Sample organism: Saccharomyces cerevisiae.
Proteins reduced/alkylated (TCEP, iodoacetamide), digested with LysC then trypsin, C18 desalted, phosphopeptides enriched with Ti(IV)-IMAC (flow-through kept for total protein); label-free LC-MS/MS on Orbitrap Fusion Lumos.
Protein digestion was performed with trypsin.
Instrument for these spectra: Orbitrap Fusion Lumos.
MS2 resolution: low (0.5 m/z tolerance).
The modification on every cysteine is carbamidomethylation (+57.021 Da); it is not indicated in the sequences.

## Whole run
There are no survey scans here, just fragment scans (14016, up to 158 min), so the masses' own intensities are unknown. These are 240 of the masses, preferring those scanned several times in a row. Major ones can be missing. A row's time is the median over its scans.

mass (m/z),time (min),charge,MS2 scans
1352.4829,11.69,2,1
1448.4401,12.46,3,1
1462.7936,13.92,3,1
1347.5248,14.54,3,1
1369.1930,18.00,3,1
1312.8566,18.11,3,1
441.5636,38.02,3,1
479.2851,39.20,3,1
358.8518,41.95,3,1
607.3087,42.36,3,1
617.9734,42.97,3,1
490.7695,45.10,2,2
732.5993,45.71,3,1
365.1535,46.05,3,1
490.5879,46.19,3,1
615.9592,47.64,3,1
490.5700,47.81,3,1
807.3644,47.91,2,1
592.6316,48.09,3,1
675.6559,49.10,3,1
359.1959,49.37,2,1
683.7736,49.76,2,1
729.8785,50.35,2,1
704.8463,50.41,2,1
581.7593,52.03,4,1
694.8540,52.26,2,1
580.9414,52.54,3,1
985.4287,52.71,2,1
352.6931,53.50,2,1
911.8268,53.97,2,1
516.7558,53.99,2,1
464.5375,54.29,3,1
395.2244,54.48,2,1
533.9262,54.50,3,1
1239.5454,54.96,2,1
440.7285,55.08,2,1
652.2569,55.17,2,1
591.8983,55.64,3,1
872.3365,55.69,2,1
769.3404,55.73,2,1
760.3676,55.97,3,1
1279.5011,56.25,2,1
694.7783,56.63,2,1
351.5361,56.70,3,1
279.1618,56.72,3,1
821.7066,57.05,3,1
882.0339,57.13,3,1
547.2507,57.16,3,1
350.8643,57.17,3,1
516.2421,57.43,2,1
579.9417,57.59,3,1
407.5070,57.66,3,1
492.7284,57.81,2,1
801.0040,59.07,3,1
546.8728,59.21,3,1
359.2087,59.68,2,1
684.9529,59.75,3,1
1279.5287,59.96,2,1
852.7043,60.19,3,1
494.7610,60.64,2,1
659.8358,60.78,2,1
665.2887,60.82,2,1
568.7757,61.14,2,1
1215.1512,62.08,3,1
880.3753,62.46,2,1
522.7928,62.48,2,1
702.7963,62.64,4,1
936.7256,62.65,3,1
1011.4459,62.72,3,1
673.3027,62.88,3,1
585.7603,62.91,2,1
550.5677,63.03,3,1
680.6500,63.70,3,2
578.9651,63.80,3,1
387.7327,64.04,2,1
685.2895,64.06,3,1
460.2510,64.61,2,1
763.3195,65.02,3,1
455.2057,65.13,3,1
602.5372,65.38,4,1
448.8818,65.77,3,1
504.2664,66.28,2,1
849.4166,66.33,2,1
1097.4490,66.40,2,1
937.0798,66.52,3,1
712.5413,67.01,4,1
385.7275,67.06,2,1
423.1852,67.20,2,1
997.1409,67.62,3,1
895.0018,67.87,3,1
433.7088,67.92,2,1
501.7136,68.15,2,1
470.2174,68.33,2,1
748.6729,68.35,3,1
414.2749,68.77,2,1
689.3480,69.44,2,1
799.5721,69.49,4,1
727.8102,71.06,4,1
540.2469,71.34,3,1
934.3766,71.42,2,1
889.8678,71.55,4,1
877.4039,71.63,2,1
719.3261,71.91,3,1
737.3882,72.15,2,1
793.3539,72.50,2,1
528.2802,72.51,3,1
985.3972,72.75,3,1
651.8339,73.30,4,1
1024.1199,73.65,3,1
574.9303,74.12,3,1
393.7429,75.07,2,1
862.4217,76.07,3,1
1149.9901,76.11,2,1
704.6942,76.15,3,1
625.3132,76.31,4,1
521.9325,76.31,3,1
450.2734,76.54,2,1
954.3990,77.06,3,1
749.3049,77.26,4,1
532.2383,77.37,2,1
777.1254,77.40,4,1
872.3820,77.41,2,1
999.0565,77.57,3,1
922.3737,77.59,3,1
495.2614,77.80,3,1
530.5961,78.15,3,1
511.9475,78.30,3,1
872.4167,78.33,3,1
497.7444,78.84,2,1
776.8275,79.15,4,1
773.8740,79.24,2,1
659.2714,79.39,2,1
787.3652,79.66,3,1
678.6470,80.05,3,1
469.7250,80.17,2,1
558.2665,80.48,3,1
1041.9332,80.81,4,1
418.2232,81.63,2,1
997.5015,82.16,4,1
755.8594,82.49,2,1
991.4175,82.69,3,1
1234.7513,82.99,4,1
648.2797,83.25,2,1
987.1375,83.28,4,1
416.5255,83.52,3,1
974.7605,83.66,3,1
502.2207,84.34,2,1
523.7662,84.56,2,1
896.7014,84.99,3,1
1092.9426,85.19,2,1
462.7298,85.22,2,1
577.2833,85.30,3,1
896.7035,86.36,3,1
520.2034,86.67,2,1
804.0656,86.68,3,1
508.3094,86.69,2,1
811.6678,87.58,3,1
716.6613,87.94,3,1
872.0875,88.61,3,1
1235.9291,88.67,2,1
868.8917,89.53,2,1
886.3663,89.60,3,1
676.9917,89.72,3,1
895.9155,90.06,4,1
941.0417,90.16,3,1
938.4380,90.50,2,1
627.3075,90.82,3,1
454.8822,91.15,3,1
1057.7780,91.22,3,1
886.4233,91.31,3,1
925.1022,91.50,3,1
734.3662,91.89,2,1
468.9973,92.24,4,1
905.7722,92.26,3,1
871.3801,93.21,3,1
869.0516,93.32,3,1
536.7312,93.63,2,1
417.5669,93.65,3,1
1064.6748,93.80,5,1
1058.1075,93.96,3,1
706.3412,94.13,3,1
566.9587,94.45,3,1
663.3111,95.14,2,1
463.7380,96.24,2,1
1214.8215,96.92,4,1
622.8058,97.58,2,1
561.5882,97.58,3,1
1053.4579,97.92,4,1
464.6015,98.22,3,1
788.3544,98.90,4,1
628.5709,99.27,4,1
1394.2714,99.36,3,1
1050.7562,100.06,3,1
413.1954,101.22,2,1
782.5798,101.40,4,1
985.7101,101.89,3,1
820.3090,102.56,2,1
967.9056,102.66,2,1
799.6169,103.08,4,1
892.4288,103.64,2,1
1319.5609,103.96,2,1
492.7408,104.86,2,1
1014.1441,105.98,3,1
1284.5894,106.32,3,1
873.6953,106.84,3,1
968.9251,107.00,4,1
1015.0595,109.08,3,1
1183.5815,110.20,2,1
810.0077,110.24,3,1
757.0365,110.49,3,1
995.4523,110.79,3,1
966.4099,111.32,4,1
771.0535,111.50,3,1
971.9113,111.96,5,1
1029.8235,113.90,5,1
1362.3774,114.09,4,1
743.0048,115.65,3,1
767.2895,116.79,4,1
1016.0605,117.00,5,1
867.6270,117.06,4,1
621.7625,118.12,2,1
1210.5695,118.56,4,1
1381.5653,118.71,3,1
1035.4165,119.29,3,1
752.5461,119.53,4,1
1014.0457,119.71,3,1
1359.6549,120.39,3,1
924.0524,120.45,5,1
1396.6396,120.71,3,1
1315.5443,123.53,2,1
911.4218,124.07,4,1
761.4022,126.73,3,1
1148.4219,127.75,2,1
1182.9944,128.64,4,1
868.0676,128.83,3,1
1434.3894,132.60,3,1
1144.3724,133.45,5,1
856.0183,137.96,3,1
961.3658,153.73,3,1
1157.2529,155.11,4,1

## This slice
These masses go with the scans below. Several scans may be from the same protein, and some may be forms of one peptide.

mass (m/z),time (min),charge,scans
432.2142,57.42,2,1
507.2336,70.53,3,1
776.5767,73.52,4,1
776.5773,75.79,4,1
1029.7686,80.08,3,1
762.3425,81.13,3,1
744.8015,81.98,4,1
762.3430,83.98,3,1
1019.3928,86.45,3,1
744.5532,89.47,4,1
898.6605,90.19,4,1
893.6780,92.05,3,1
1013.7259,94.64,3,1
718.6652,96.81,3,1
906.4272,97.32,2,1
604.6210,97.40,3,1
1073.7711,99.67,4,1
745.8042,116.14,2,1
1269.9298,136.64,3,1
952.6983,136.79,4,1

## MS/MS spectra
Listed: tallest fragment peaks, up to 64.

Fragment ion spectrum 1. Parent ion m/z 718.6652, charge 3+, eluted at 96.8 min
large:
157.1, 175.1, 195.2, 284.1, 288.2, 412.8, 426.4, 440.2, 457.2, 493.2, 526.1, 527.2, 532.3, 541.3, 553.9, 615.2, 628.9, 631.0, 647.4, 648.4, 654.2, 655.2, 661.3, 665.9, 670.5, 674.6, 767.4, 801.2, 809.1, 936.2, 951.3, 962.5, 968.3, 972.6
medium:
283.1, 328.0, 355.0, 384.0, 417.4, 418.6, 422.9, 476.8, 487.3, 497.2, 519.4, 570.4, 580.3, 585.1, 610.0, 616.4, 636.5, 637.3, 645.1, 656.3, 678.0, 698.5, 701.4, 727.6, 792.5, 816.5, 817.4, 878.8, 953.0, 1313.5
Call: SS(+79.97)PADPHLSDVNSILDNHR
Assignment confidence: fair
Alternatives: S(+79.97)SPADPHLSDVNSILDNHR (speculative)
From: Membrane-anchored lipid-binding protein LAM6 (LAM6, Q08001)
Fragments explained for the first candidate:
  157.1 b2-H3PO4+ or y1-H2O+
  175.1 y1+
  426.4 y3+
  440.2 b5-H3PO4+
  541.3 y4+
  637.3 y5-NH3+
  654.2 y5+
  655.2 y5+ M+1
  767.4 y6+
  809.1 y14++
  968.3 y8+
  972.6 b9+

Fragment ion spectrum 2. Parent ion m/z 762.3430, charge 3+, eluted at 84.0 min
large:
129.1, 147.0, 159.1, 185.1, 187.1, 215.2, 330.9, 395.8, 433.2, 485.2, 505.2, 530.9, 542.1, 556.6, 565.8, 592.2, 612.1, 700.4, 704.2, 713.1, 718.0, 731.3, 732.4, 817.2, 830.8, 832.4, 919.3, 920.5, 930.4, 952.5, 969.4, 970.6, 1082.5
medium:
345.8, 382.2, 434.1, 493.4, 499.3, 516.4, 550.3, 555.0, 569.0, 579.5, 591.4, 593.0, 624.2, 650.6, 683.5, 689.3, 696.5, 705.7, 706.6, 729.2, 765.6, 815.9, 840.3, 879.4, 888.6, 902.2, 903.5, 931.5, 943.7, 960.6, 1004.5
Call: SANHTLTDELTTATTNT(+79.97)NGDK
Assignment confidence: fair
Alternatives: SANHTLTDELTTATT(+79.97)NTNGDK (speculative)
From: GTP-binding protein RHO5 (RHO5, P53879)
Fragments explained for the first candidate:
  129.1 y1-H2O+
  147.0 y1+
  159.1 b2+
  382.2 a4+
  433.2 y4+
  485.2 b9++
  592.2 b11++
  729.2 b14++
  731.3 y7-H3PO4+
  832.4 y8-H3PO4+
  903.5 y9-H3PO4+
  930.4 y8+
  931.5 y8+ M+1
  969.4 b9+
  970.6 b9+ M+1
  1004.5 y10-H3PO4+
  1082.5 b10+

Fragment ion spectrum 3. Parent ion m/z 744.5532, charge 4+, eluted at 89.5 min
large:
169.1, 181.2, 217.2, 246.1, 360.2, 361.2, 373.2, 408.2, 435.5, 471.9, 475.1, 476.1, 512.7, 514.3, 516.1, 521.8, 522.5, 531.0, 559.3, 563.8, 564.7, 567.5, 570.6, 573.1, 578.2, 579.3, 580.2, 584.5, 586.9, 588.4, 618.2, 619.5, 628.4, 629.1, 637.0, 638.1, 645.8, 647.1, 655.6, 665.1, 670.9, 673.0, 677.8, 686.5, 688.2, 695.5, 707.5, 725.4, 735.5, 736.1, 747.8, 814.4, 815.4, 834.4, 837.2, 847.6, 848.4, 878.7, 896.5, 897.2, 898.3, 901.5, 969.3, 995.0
Call: ESVHNHS(+79.97)DGDDVDIPM(+15.99)DDSPVNEEAR
Assignment confidence: fair
Alternatives: ES(+79.97)VHNHSDGDDVDIPM(+15.99)DDSPVNEEAR (speculative)
From: Serine/arginine (SR)-type shuttling mRNA binding protein HRB1 (HRB1, P38922)
Fragments explained for the first candidate:
  217.2 b2+
  246.1 y2+
  522.5 b9++
  531.0 b10-H3PO4++
  588.4 b11-H3PO4++
  618.2 y5+
  688.2 y12++
  695.5 b13-H3PO4++
  814.4 y7+
  815.4 y7+ M+1
  901.5 y8+

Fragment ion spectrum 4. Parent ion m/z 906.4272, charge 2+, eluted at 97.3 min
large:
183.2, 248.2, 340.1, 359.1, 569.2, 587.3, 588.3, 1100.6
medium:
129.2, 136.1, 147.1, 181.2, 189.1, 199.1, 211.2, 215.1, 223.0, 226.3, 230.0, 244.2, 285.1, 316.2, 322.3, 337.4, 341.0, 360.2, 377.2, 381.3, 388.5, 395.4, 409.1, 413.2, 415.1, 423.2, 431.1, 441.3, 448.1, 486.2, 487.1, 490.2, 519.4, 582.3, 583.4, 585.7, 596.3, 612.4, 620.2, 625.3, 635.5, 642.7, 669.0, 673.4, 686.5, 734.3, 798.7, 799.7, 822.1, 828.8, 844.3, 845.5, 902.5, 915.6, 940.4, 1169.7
Call: ESITNS(+79.97)PTSEVPIETK
Assignment confidence: good
From: Pre-rRNA-processing protein FHL1 (FHL1, P39521)
Peaks accounted for:
  147.1 y1+
  189.1 a2+
  199.1 b2-H2O+
  248.2 y2+
  377.2 y3+
  413.2 b4-H2O+
  431.1 b4+
  490.2 y4+
  587.3 y5+
  588.3 y5+ M+1
  625.3 y11-H2O++
  686.5 y6+
  902.5 y8+
  1100.6 y10+
  1169.7 y11-H3PO4+

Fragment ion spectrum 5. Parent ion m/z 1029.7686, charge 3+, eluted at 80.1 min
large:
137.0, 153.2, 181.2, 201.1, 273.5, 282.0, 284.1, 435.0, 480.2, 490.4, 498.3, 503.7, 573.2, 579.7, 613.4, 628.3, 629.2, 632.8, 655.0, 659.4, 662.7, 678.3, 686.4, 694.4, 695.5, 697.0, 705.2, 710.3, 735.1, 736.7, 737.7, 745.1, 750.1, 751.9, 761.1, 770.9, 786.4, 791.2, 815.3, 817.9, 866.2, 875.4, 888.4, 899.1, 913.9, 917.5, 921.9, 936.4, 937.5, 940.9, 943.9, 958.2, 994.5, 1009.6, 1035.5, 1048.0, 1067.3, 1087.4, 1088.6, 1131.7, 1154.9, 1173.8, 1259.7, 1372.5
Call: ESVHNHSDGDDVDIPMDDS(+79.97)PVNEEARK
Assignment confidence: tentative
Alternatives: ES(+79.97)VHNHSDGDDVDIPMDDSPVNEEARK (speculative); ESVHNHS(+79.97)DGDDVDIPMDDSPVNEEARK (speculative)
From: Serine/arginine (SR)-type shuttling mRNA binding protein HRB1 (HRB1, P38922)
Fragments explained for the first candidate:
  435.0 b4-H2O+
  710.3 b19-H2O+++ or b19-NH3+++
  761.1 b14++
  791.2 b7+
  1372.5 y12-H3PO4+

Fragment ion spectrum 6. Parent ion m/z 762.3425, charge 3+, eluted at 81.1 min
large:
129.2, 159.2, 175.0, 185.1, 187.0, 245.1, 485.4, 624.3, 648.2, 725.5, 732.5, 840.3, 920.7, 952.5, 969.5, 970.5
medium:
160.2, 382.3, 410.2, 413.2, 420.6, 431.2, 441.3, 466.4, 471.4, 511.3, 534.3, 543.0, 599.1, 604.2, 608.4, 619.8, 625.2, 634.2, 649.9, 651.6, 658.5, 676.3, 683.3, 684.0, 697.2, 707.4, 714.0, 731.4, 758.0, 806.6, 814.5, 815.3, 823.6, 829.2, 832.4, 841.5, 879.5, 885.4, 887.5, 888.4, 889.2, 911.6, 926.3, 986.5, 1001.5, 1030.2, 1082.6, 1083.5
Call: SANHTLTDELTTATT(+79.97)NTNGDK
Assignment confidence: good
Alternatives: SANHTLTDELTTAT(+79.97)TNTNGDK (speculative)
From: GTP-binding protein RHO5 (RHO5, P53879)
Fragments explained for the first candidate:
  129.2 y1-H2O+
  159.2 b2+
  245.1 a3+ or y2-NH3+
  410.2 b4+
  485.4 b9++
  511.3 b5+
  534.3 y5+
  624.3 b6+
  648.2 y6+
  707.4 b7-H2O+
  725.5 b7+
  731.4 y7-H3PO4+
  829.2 y7+
  832.4 y8-H3PO4+
  840.3 b8+
  841.5 b8+ M+1
  952.5 b9-NH3+
  969.5 b9+
  970.5 b9+ M+1
  1001.5 y9+
  1082.6 b10+
  1083.5 b10+ M+1

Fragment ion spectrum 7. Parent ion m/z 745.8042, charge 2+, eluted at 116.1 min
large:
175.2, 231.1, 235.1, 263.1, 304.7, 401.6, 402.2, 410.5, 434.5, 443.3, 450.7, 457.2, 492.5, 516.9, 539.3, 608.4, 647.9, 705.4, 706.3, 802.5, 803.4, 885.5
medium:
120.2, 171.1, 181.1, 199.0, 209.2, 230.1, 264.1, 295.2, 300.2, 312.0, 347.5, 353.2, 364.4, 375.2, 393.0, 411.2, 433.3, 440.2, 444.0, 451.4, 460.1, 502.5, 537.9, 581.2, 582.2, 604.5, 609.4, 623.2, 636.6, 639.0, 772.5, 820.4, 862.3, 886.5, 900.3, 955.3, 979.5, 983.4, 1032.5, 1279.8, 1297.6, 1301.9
Call: DFFT(+79.97)PPS(+79.97)VQHR
Assignment confidence: firm
From: Serine/threonine-protein kinase KSP1 (KSP1, P38691)
Peaks accounted for:
  120.2 imm F
  175.2 y1+
  235.1 a2+
  263.1 b2+
  295.2 y2-NH3+
  304.7 y5-H3PO4++
  402.2 y6++
  440.2 y3+
  450.7 y7++
  539.3 y4+
  608.4 y5-H3PO4+
  609.4 y5-H3PO4+ M+1
  705.4 y6-H3PO4+
  706.3 y5+
  802.5 y7-H3PO4+
  803.4 y6+
  900.3 y7+
  983.4 y8-H3PO4+

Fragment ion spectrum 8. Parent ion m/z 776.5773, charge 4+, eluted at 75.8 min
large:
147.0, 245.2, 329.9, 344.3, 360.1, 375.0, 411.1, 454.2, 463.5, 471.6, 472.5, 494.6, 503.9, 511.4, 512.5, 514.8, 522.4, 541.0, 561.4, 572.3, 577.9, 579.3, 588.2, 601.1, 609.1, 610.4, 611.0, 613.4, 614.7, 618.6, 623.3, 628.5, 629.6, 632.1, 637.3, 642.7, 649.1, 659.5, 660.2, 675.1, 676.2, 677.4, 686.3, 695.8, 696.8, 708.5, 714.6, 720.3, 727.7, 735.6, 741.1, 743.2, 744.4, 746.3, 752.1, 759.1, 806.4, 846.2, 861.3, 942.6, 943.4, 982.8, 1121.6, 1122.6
Call: ESVHNHS(+79.97)DGDDVDIPM(+15.99)DDSPVNEEARK
Assignment confidence: tentative
Alternatives: ES(+79.97)VHNHSDGDDVDIPM(+15.99)DDSPVNEEARK (tentative)
From: Serine/arginine (SR)-type shuttling mRNA binding protein HRB1 (HRB1, P38922)
Fragments explained for the first candidate:
  147.0 y1+
  522.4 b9++
  588.2 b11-H3PO4++
  611.0 y16+++
  632.1 y5+
  637.3 b11++
  744.4 b13++
  746.3 y6+
  752.1 precursor-H3PO4++++
  942.6 y8+
  943.4 y8+ M+1

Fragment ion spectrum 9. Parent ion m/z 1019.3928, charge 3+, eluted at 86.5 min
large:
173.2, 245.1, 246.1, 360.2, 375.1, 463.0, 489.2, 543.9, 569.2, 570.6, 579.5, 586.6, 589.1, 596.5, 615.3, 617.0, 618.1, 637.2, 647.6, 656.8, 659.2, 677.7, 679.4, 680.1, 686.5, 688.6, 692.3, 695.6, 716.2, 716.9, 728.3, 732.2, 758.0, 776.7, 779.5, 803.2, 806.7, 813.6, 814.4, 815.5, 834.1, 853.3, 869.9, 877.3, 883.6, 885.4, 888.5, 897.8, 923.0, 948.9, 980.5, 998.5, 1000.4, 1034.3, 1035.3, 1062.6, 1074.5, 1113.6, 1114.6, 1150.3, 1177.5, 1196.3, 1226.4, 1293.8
Call: ES(+79.97)VHNHSDGDDVDIPM(+15.99)DDS(+79.97)PVNEEAR picked at isotope +1
Assignment confidence: tentative
Alternatives: ESVHNHS(+79.97)DGDDVDIPM(+15.99)DDS(+79.97)PVNEEAR picked at isotope +1 (speculative)
From: Serine/arginine (SR)-type shuttling mRNA binding protein HRB1 (HRB1, P38922)
Fragments explained for the first candidate:
  246.1 y2+
  375.1 y3+
  618.1 y5+
  814.4 y7+
  815.5 y7+ M+1
  923.0 b16++
  980.5 b17++
  1113.6 y10-H3PO4+

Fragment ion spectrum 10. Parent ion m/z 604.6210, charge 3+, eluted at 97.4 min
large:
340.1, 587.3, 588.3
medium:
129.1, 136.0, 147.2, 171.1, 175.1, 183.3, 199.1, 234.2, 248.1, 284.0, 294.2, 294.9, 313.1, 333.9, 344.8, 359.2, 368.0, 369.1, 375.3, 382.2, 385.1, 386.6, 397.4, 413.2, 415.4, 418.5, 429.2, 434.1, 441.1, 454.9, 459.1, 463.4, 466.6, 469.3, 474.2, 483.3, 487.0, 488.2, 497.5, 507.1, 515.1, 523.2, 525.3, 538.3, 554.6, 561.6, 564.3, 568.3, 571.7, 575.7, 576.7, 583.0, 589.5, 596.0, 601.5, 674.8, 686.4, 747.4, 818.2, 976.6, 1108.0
Call: ESITNS(+79.97)PTSEVPIETK
Assignment confidence: tentative
Alternatives: ESITNSPTS(+79.97)EVPIETK (speculative); ESITNSPT(+79.97)SEVPIETK (speculative); ES(+79.97)ITNSPTSEVPIETK (speculative)
From: Pre-rRNA-processing protein FHL1 (FHL1, P39521)
Fragments explained for the first candidate:
  129.1 y1-H2O+
  147.2 y1+
  199.1 b2-H2O+
  248.1 y2+
  294.2 y5++
  359.2 y3-H2O+
  413.2 b4-H2O+
  554.6 b10-H2O++
  587.3 y5+
  588.3 y5+ M+1
  686.4 y6+

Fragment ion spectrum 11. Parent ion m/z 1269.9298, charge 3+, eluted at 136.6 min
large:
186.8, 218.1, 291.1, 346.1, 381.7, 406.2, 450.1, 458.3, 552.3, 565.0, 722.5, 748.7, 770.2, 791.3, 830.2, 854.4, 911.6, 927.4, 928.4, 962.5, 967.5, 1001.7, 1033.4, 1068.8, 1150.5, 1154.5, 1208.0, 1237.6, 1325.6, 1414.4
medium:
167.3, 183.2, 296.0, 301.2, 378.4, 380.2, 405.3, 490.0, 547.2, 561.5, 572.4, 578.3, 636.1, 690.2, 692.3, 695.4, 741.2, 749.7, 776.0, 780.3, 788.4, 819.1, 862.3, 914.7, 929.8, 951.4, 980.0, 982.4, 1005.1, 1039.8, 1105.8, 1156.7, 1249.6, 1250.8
Call: unknown

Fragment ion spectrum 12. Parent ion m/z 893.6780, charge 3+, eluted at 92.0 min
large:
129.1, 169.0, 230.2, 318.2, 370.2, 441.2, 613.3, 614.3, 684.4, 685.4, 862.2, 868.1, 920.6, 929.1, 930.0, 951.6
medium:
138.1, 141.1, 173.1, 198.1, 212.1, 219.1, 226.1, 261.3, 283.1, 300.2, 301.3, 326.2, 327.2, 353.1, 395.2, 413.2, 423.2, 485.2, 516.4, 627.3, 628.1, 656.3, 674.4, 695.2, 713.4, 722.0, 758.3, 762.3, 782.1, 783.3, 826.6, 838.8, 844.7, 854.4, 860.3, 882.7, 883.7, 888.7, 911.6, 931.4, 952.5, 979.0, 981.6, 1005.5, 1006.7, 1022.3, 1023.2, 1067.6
Call: DGGAS(+79.97)AWGNQDDGNRS(+79.97)AWNNQGNK
Assignment confidence: firm
From: Transcription elongation factor SPT5 (SPT5, P27692)
Peaks accounted for:
  129.1 y1-H2O+
  173.1 b2+
  212.1 b3-H2O+
  230.2 b3+
  261.3 y2+
  283.1 b4-H2O+
  300.2 y3-H2O+
  301.3 b4+ or y3-NH3+
  318.2 y3+
  370.2 b5-H3PO4+
  441.2 b6-H3PO4+
  627.3 b7-H3PO4+
  656.3 b13++ or y6-H2O+
  674.4 y6+
  684.4 b8-H3PO4+
  713.4 y12++ or b14++
  722.0 y13-H3PO4++
  782.1 b8+
  860.3 y7+
  929.1 y17-H3PO4++
  931.4 y8+

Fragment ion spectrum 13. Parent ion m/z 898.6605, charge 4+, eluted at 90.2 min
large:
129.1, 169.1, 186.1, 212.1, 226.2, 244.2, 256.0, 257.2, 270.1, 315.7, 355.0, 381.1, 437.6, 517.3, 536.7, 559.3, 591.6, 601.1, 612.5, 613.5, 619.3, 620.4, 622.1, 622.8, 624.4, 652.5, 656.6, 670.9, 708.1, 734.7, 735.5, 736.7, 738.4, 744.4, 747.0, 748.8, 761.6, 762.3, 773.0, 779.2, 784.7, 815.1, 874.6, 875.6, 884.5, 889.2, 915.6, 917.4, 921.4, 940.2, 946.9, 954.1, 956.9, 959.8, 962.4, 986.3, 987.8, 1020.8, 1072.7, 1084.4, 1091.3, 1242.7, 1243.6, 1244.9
Call: GQADDNNEGPDEEEST(+79.97)KEVPKPGTIIHFSTNR
Assignment confidence: tentative
Alternatives: GQADDNNEGPDEEES(+79.97)TKEVPKPGTIIHFSTNR (speculative)
From: DASH complex subunit ASK1 (ASK1, P35734)
Fragments explained for the first candidate:
  186.1 b2+
  257.2 b3+
  622.1 y11++ or b12++
  624.4 y5+
  761.6 y6+
  954.1 y17-H3PO4++ or y25-H2O+++
  987.8 y8+
  1242.7 y11+
  1243.6 y11+ M+1

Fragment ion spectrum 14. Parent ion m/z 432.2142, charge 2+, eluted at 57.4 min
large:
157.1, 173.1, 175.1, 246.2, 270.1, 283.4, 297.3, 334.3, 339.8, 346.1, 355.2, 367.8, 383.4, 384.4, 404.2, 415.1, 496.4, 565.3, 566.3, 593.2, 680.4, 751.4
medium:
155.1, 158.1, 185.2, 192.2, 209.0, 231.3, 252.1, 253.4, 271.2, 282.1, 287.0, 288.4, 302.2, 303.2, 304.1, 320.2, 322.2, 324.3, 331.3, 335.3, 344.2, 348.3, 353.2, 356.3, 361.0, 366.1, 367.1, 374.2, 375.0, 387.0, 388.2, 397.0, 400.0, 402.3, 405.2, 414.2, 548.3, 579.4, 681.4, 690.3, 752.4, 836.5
Call: SLS(+79.97)LHAR
Assignment confidence: good
Alternatives: S(+79.97)LSLHAR (speculative)
From: BNI1-related protein 1 (BNR1, P40450)
Fragments explained for the first candidate:
  157.1 y1-H2O+
  173.1 a2+
  175.1 y1+
  246.2 y2+
  270.1 b3-H3PO4+
  283.4 y5-H3PO4++
  383.4 precursor-H3PO4++
  496.4 y4+
  565.3 y5-H3PO4+
  566.3 y5-H3PO4+ M+1

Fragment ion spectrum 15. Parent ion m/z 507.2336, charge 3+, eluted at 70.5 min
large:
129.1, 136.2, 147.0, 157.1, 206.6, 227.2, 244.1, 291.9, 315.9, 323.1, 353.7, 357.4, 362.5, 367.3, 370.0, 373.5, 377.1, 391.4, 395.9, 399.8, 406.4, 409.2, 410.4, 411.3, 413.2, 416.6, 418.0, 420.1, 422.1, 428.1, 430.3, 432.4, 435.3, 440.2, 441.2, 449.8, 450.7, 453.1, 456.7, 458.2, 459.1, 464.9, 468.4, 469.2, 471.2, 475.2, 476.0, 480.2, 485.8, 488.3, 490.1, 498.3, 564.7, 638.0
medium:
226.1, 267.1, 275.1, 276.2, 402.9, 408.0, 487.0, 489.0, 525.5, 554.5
Call: unidentified

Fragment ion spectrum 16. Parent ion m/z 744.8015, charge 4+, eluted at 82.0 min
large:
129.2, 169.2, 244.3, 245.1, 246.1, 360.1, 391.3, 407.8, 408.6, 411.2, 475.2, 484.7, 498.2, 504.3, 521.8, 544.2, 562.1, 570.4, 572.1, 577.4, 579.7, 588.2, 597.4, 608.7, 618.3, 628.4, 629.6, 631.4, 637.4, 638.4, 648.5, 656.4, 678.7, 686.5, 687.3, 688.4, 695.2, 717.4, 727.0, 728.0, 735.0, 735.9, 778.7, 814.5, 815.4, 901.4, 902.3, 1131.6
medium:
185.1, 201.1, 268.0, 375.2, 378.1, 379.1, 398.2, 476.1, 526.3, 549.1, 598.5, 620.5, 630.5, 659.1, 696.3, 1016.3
Call: ES(+79.97)VHNHSDGDDVDIPM(+15.99)DDSPVNEEAR picked at isotope +1
Assignment confidence: tentative
Alternatives: ESVHNHS(+79.97)DGDDVDIPM(+15.99)DDSPVNEEAR picked at isotope +1 (speculative)
From: Serine/arginine (SR)-type shuttling mRNA binding protein HRB1 (HRB1, P38922)
Fragments explained for the first candidate:
  375.2 y3+
  378.1 b3-H2O+
  407.8 y7++
  504.3 y4+
  579.7 b10++
  618.3 y5+
  637.4 b11++
  688.4 y12++
  695.2 b13-H3PO4++
  717.4 y6+
  814.5 y7+
  815.4 y7+ M+1
  901.4 y8+
  902.3 y8+ M+1
  1016.3 y9+
  1131.6 y10+

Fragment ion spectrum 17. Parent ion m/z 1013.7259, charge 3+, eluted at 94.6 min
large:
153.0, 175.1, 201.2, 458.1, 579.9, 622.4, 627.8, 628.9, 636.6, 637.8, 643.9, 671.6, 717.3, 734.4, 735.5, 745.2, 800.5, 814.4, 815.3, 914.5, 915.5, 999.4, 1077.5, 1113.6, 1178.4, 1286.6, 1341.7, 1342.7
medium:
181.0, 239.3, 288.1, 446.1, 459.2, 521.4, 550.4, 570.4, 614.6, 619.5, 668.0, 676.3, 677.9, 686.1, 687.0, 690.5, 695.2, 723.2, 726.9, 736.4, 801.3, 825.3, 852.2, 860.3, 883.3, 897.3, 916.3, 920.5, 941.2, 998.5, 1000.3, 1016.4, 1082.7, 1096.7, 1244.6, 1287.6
Call: ES(+79.97)VHNHSDGDDVDIPMDDS(+79.97)PVNEEAR
Assignment confidence: tentative
Alternatives: ESVHNHS(+79.97)DGDDVDIPMDDS(+79.97)PVNEEAR (tentative)
From: Serine/arginine (SR)-type shuttling mRNA binding protein HRB1 (HRB1, P38922)
Fragments explained for the first candidate:
  175.1 y1+
  579.9 b10++
  695.2 b13-H3PO4++
  717.3 y6+
  735.5 b13-H2O++
  800.5 b15-H3PO4++
  814.4 y7+
  815.3 y7+ M+1
  914.5 b16++
  998.5 y9-H3PO4+
  1113.6 b19++ or y10-H3PO4+
  1341.7 y12-H3PO4+
  1342.7 y11+

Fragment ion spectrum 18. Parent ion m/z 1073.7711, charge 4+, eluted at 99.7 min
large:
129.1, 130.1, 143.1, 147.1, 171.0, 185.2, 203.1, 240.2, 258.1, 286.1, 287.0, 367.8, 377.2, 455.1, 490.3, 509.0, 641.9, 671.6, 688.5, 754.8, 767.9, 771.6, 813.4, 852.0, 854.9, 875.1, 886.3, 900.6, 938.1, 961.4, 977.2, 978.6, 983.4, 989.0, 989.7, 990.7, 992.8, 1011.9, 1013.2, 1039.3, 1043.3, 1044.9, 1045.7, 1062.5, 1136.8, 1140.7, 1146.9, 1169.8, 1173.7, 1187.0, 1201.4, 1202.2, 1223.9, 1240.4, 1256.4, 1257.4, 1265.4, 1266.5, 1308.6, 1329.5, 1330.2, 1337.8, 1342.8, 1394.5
Call: AVDSSNNASNTVPS(+79.97)PIKQEEGLNSTVAEREETPAPTITEK picked at isotope +1
Assignment confidence: tentative
Alternatives: AVDSSNNAS(+79.97)NTVPSPIKQEEGLNSTVAEREETPAPTITEK picked at isotope +1 (speculative); AVDSS(+79.97)NNASNTVPSPIKQEEGLNSTVAEREETPAPTITEK picked at isotope +1 (speculative); AVDSSNNASNT(+79.97)VPSPIKQEEGLNSTVAEREETPAPTITEK picked at isotope +1 (speculative)
From: Transcription initiation factor IIF subunit alpha (TFG1, P41895), if the peptide is right
Fragments explained for the first candidate:
  129.1 y1-H2O+
  143.1 a2+
  147.1 y1+
  171.0 b2+
  258.1 a3+
  286.1 b3+
  377.2 y3+
  490.3 y4+
  688.5 y6+
  961.4 b19-H3PO4++
  1044.9 y28+++ or y29-H3PO4+++
  1136.8 y21++
  1201.4 y22++
  1265.4 y23++
  1329.5 y24++

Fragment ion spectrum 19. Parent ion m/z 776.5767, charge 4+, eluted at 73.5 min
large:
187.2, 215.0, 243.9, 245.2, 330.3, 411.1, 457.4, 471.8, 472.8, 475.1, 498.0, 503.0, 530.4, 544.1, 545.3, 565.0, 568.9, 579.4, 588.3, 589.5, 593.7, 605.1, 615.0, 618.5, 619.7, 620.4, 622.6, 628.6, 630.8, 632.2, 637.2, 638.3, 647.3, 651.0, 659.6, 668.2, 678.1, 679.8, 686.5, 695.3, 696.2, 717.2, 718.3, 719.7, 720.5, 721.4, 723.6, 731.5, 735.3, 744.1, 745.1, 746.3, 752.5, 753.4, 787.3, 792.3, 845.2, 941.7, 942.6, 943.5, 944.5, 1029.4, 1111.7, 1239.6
Call: ESVHNHS(+79.97)DGDDVDIPM(+15.99)DDSPVNEEARK
Assignment confidence: tentative
Alternatives: ES(+79.97)VHNHSDGDDVDIPM(+15.99)DDSPVNEEARK (tentative)
From: Serine/arginine (SR)-type shuttling mRNA binding protein HRB1 (HRB1, P38922)
Fragments explained for the first candidate:
  503.0 y4+
  588.3 b11-H3PO4++
  632.2 y5+
  637.2 b11++
  695.3 b13-H3PO4++
  744.1 b13++
  746.3 y6+
  845.2 y7+
  942.6 y8+
  943.5 y8+ M+1
  1029.4 y9+

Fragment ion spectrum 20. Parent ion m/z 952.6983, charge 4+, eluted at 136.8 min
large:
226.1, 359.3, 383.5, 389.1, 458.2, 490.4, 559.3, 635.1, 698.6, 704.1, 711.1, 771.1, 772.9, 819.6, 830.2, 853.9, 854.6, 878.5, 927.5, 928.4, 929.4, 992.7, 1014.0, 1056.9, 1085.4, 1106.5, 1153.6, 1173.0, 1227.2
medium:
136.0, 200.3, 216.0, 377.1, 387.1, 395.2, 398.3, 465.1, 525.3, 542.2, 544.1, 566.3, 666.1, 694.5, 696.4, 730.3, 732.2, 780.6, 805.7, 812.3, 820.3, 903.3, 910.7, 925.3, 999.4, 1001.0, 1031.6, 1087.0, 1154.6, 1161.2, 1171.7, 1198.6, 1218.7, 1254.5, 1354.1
Call: DSTNEFVGS(+79.97)PSLTSPQYIPS(+79.97)PLSSTKPPGSVNSAAK
Assignment confidence: tentative
Alternatives: DSTNEFVGSPSLTS(+79.97)PQYIPS(+79.97)PLSSTKPPGSVNSAAK (speculative); DSTNEFVGSPS(+79.97)LTSPQYIPS(+79.97)PLSSTKPPGSVNSAAK (speculative)
From: Mediator of RNA polymerase II transcription subunit 5 (NUT1, P53114), if the peptide is right
Fragments explained for the first candidate:
  136.0 imm Y
  359.3 y4-NH3+
  490.4 y5+
  666.1 y14++
  694.5 y20+++ or b6+
  771.1 y16++
  812.3 y9-H2O+
  830.2 y9+
  853.9 y18-H3PO4++
  854.6 y17++
  903.3 y18++
  910.7 y19-H3PO4++
  927.5 y10+
  1085.4 b20-H3PO4++
  1153.6 y22++
  1198.6 y24-H3PO4++

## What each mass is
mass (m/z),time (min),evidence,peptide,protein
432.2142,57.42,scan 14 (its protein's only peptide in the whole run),SLS(+79.97)LHAR (site uncertain),BNR1 (rests on one peptide)
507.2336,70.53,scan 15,unassigned,-
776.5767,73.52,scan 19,ESVHNHS(+79.97)DGDDVDIPM(+15.99)DDSPVNEEARK (site uncertain),HRB1
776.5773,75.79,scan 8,ESVHNHS(+79.97)DGDDVDIPM(+15.99)DDSPVNEEARK (site uncertain),HRB1
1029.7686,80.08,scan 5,ESVHNHSDGDDVDIPMDDS(+79.97)PVNEEARK (site uncertain),HRB1
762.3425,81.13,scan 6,SANHTLTDELTTATT(+79.97)NTNGDK (site uncertain),RHO5
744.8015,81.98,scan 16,ES(+79.97)VHNHSDGDDVDIPM(+15.99)DDSPVNEEAR picked at isotope +1 (site uncertain),HRB1
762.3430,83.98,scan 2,SANHTLTDELTTATTNT(+79.97)NGDK (site uncertain),RHO5
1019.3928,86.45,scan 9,ES(+79.97)VHNHSDGDDVDIPM(+15.99)DDS(+79.97)PVNEEAR picked at isotope +1 (site uncertain),HRB1
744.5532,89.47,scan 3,ESVHNHS(+79.97)DGDDVDIPM(+15.99)DDSPVNEEAR (site uncertain),HRB1
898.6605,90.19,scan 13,GQADDNNEGPDEEEST(+79.97)KEVPKPGTIIHFSTNR (site uncertain),ASK1
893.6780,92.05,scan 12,DGGAS(+79.97)AWGNQDDGNRS(+79.97)AWNNQGNK,SPT5
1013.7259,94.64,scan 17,ES(+79.97)VHNHSDGDDVDIPMDDS(+79.97)PVNEEAR (site uncertain),HRB1
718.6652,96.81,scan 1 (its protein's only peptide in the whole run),SS(+79.97)PADPHLSDVNSILDNHR (site uncertain),LAM6 (rests on one peptide)
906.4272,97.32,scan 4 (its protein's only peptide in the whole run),ESITNS(+79.97)PTSEVPIETK,FHL1 (rests on one peptide)
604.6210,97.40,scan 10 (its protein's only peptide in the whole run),ESITNS(+79.97)PTSEVPIETK (site uncertain),FHL1 (rests on one peptide)
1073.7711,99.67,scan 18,AVDSSNNASNTVPS(+79.97)PIKQEEGLNSTVAEREETPAPTITEK picked at isotope +1 (only a guess),"TFG1, if the peptide is right"
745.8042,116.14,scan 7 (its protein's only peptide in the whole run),DFFT(+79.97)PPS(+79.97)VQHR,KSP1 (rests on one peptide)
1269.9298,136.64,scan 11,unassigned,-
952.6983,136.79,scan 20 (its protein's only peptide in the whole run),DSTNEFVGS(+79.97)PSLTSPQYIPS(+79.97)PLSSTKPPGSVNSAAK (uncertain),"NUT1, if the peptide is right (rests on one peptide)"

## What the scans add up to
- Scans 3, 5, 8, 9, 16, 17 and 19: 2 peptides of Serine/arginine (SR)-type shuttling mRNA binding protein HRB1 (HRB1, P38922). These scans cover residues 337-363 of its 454 residues.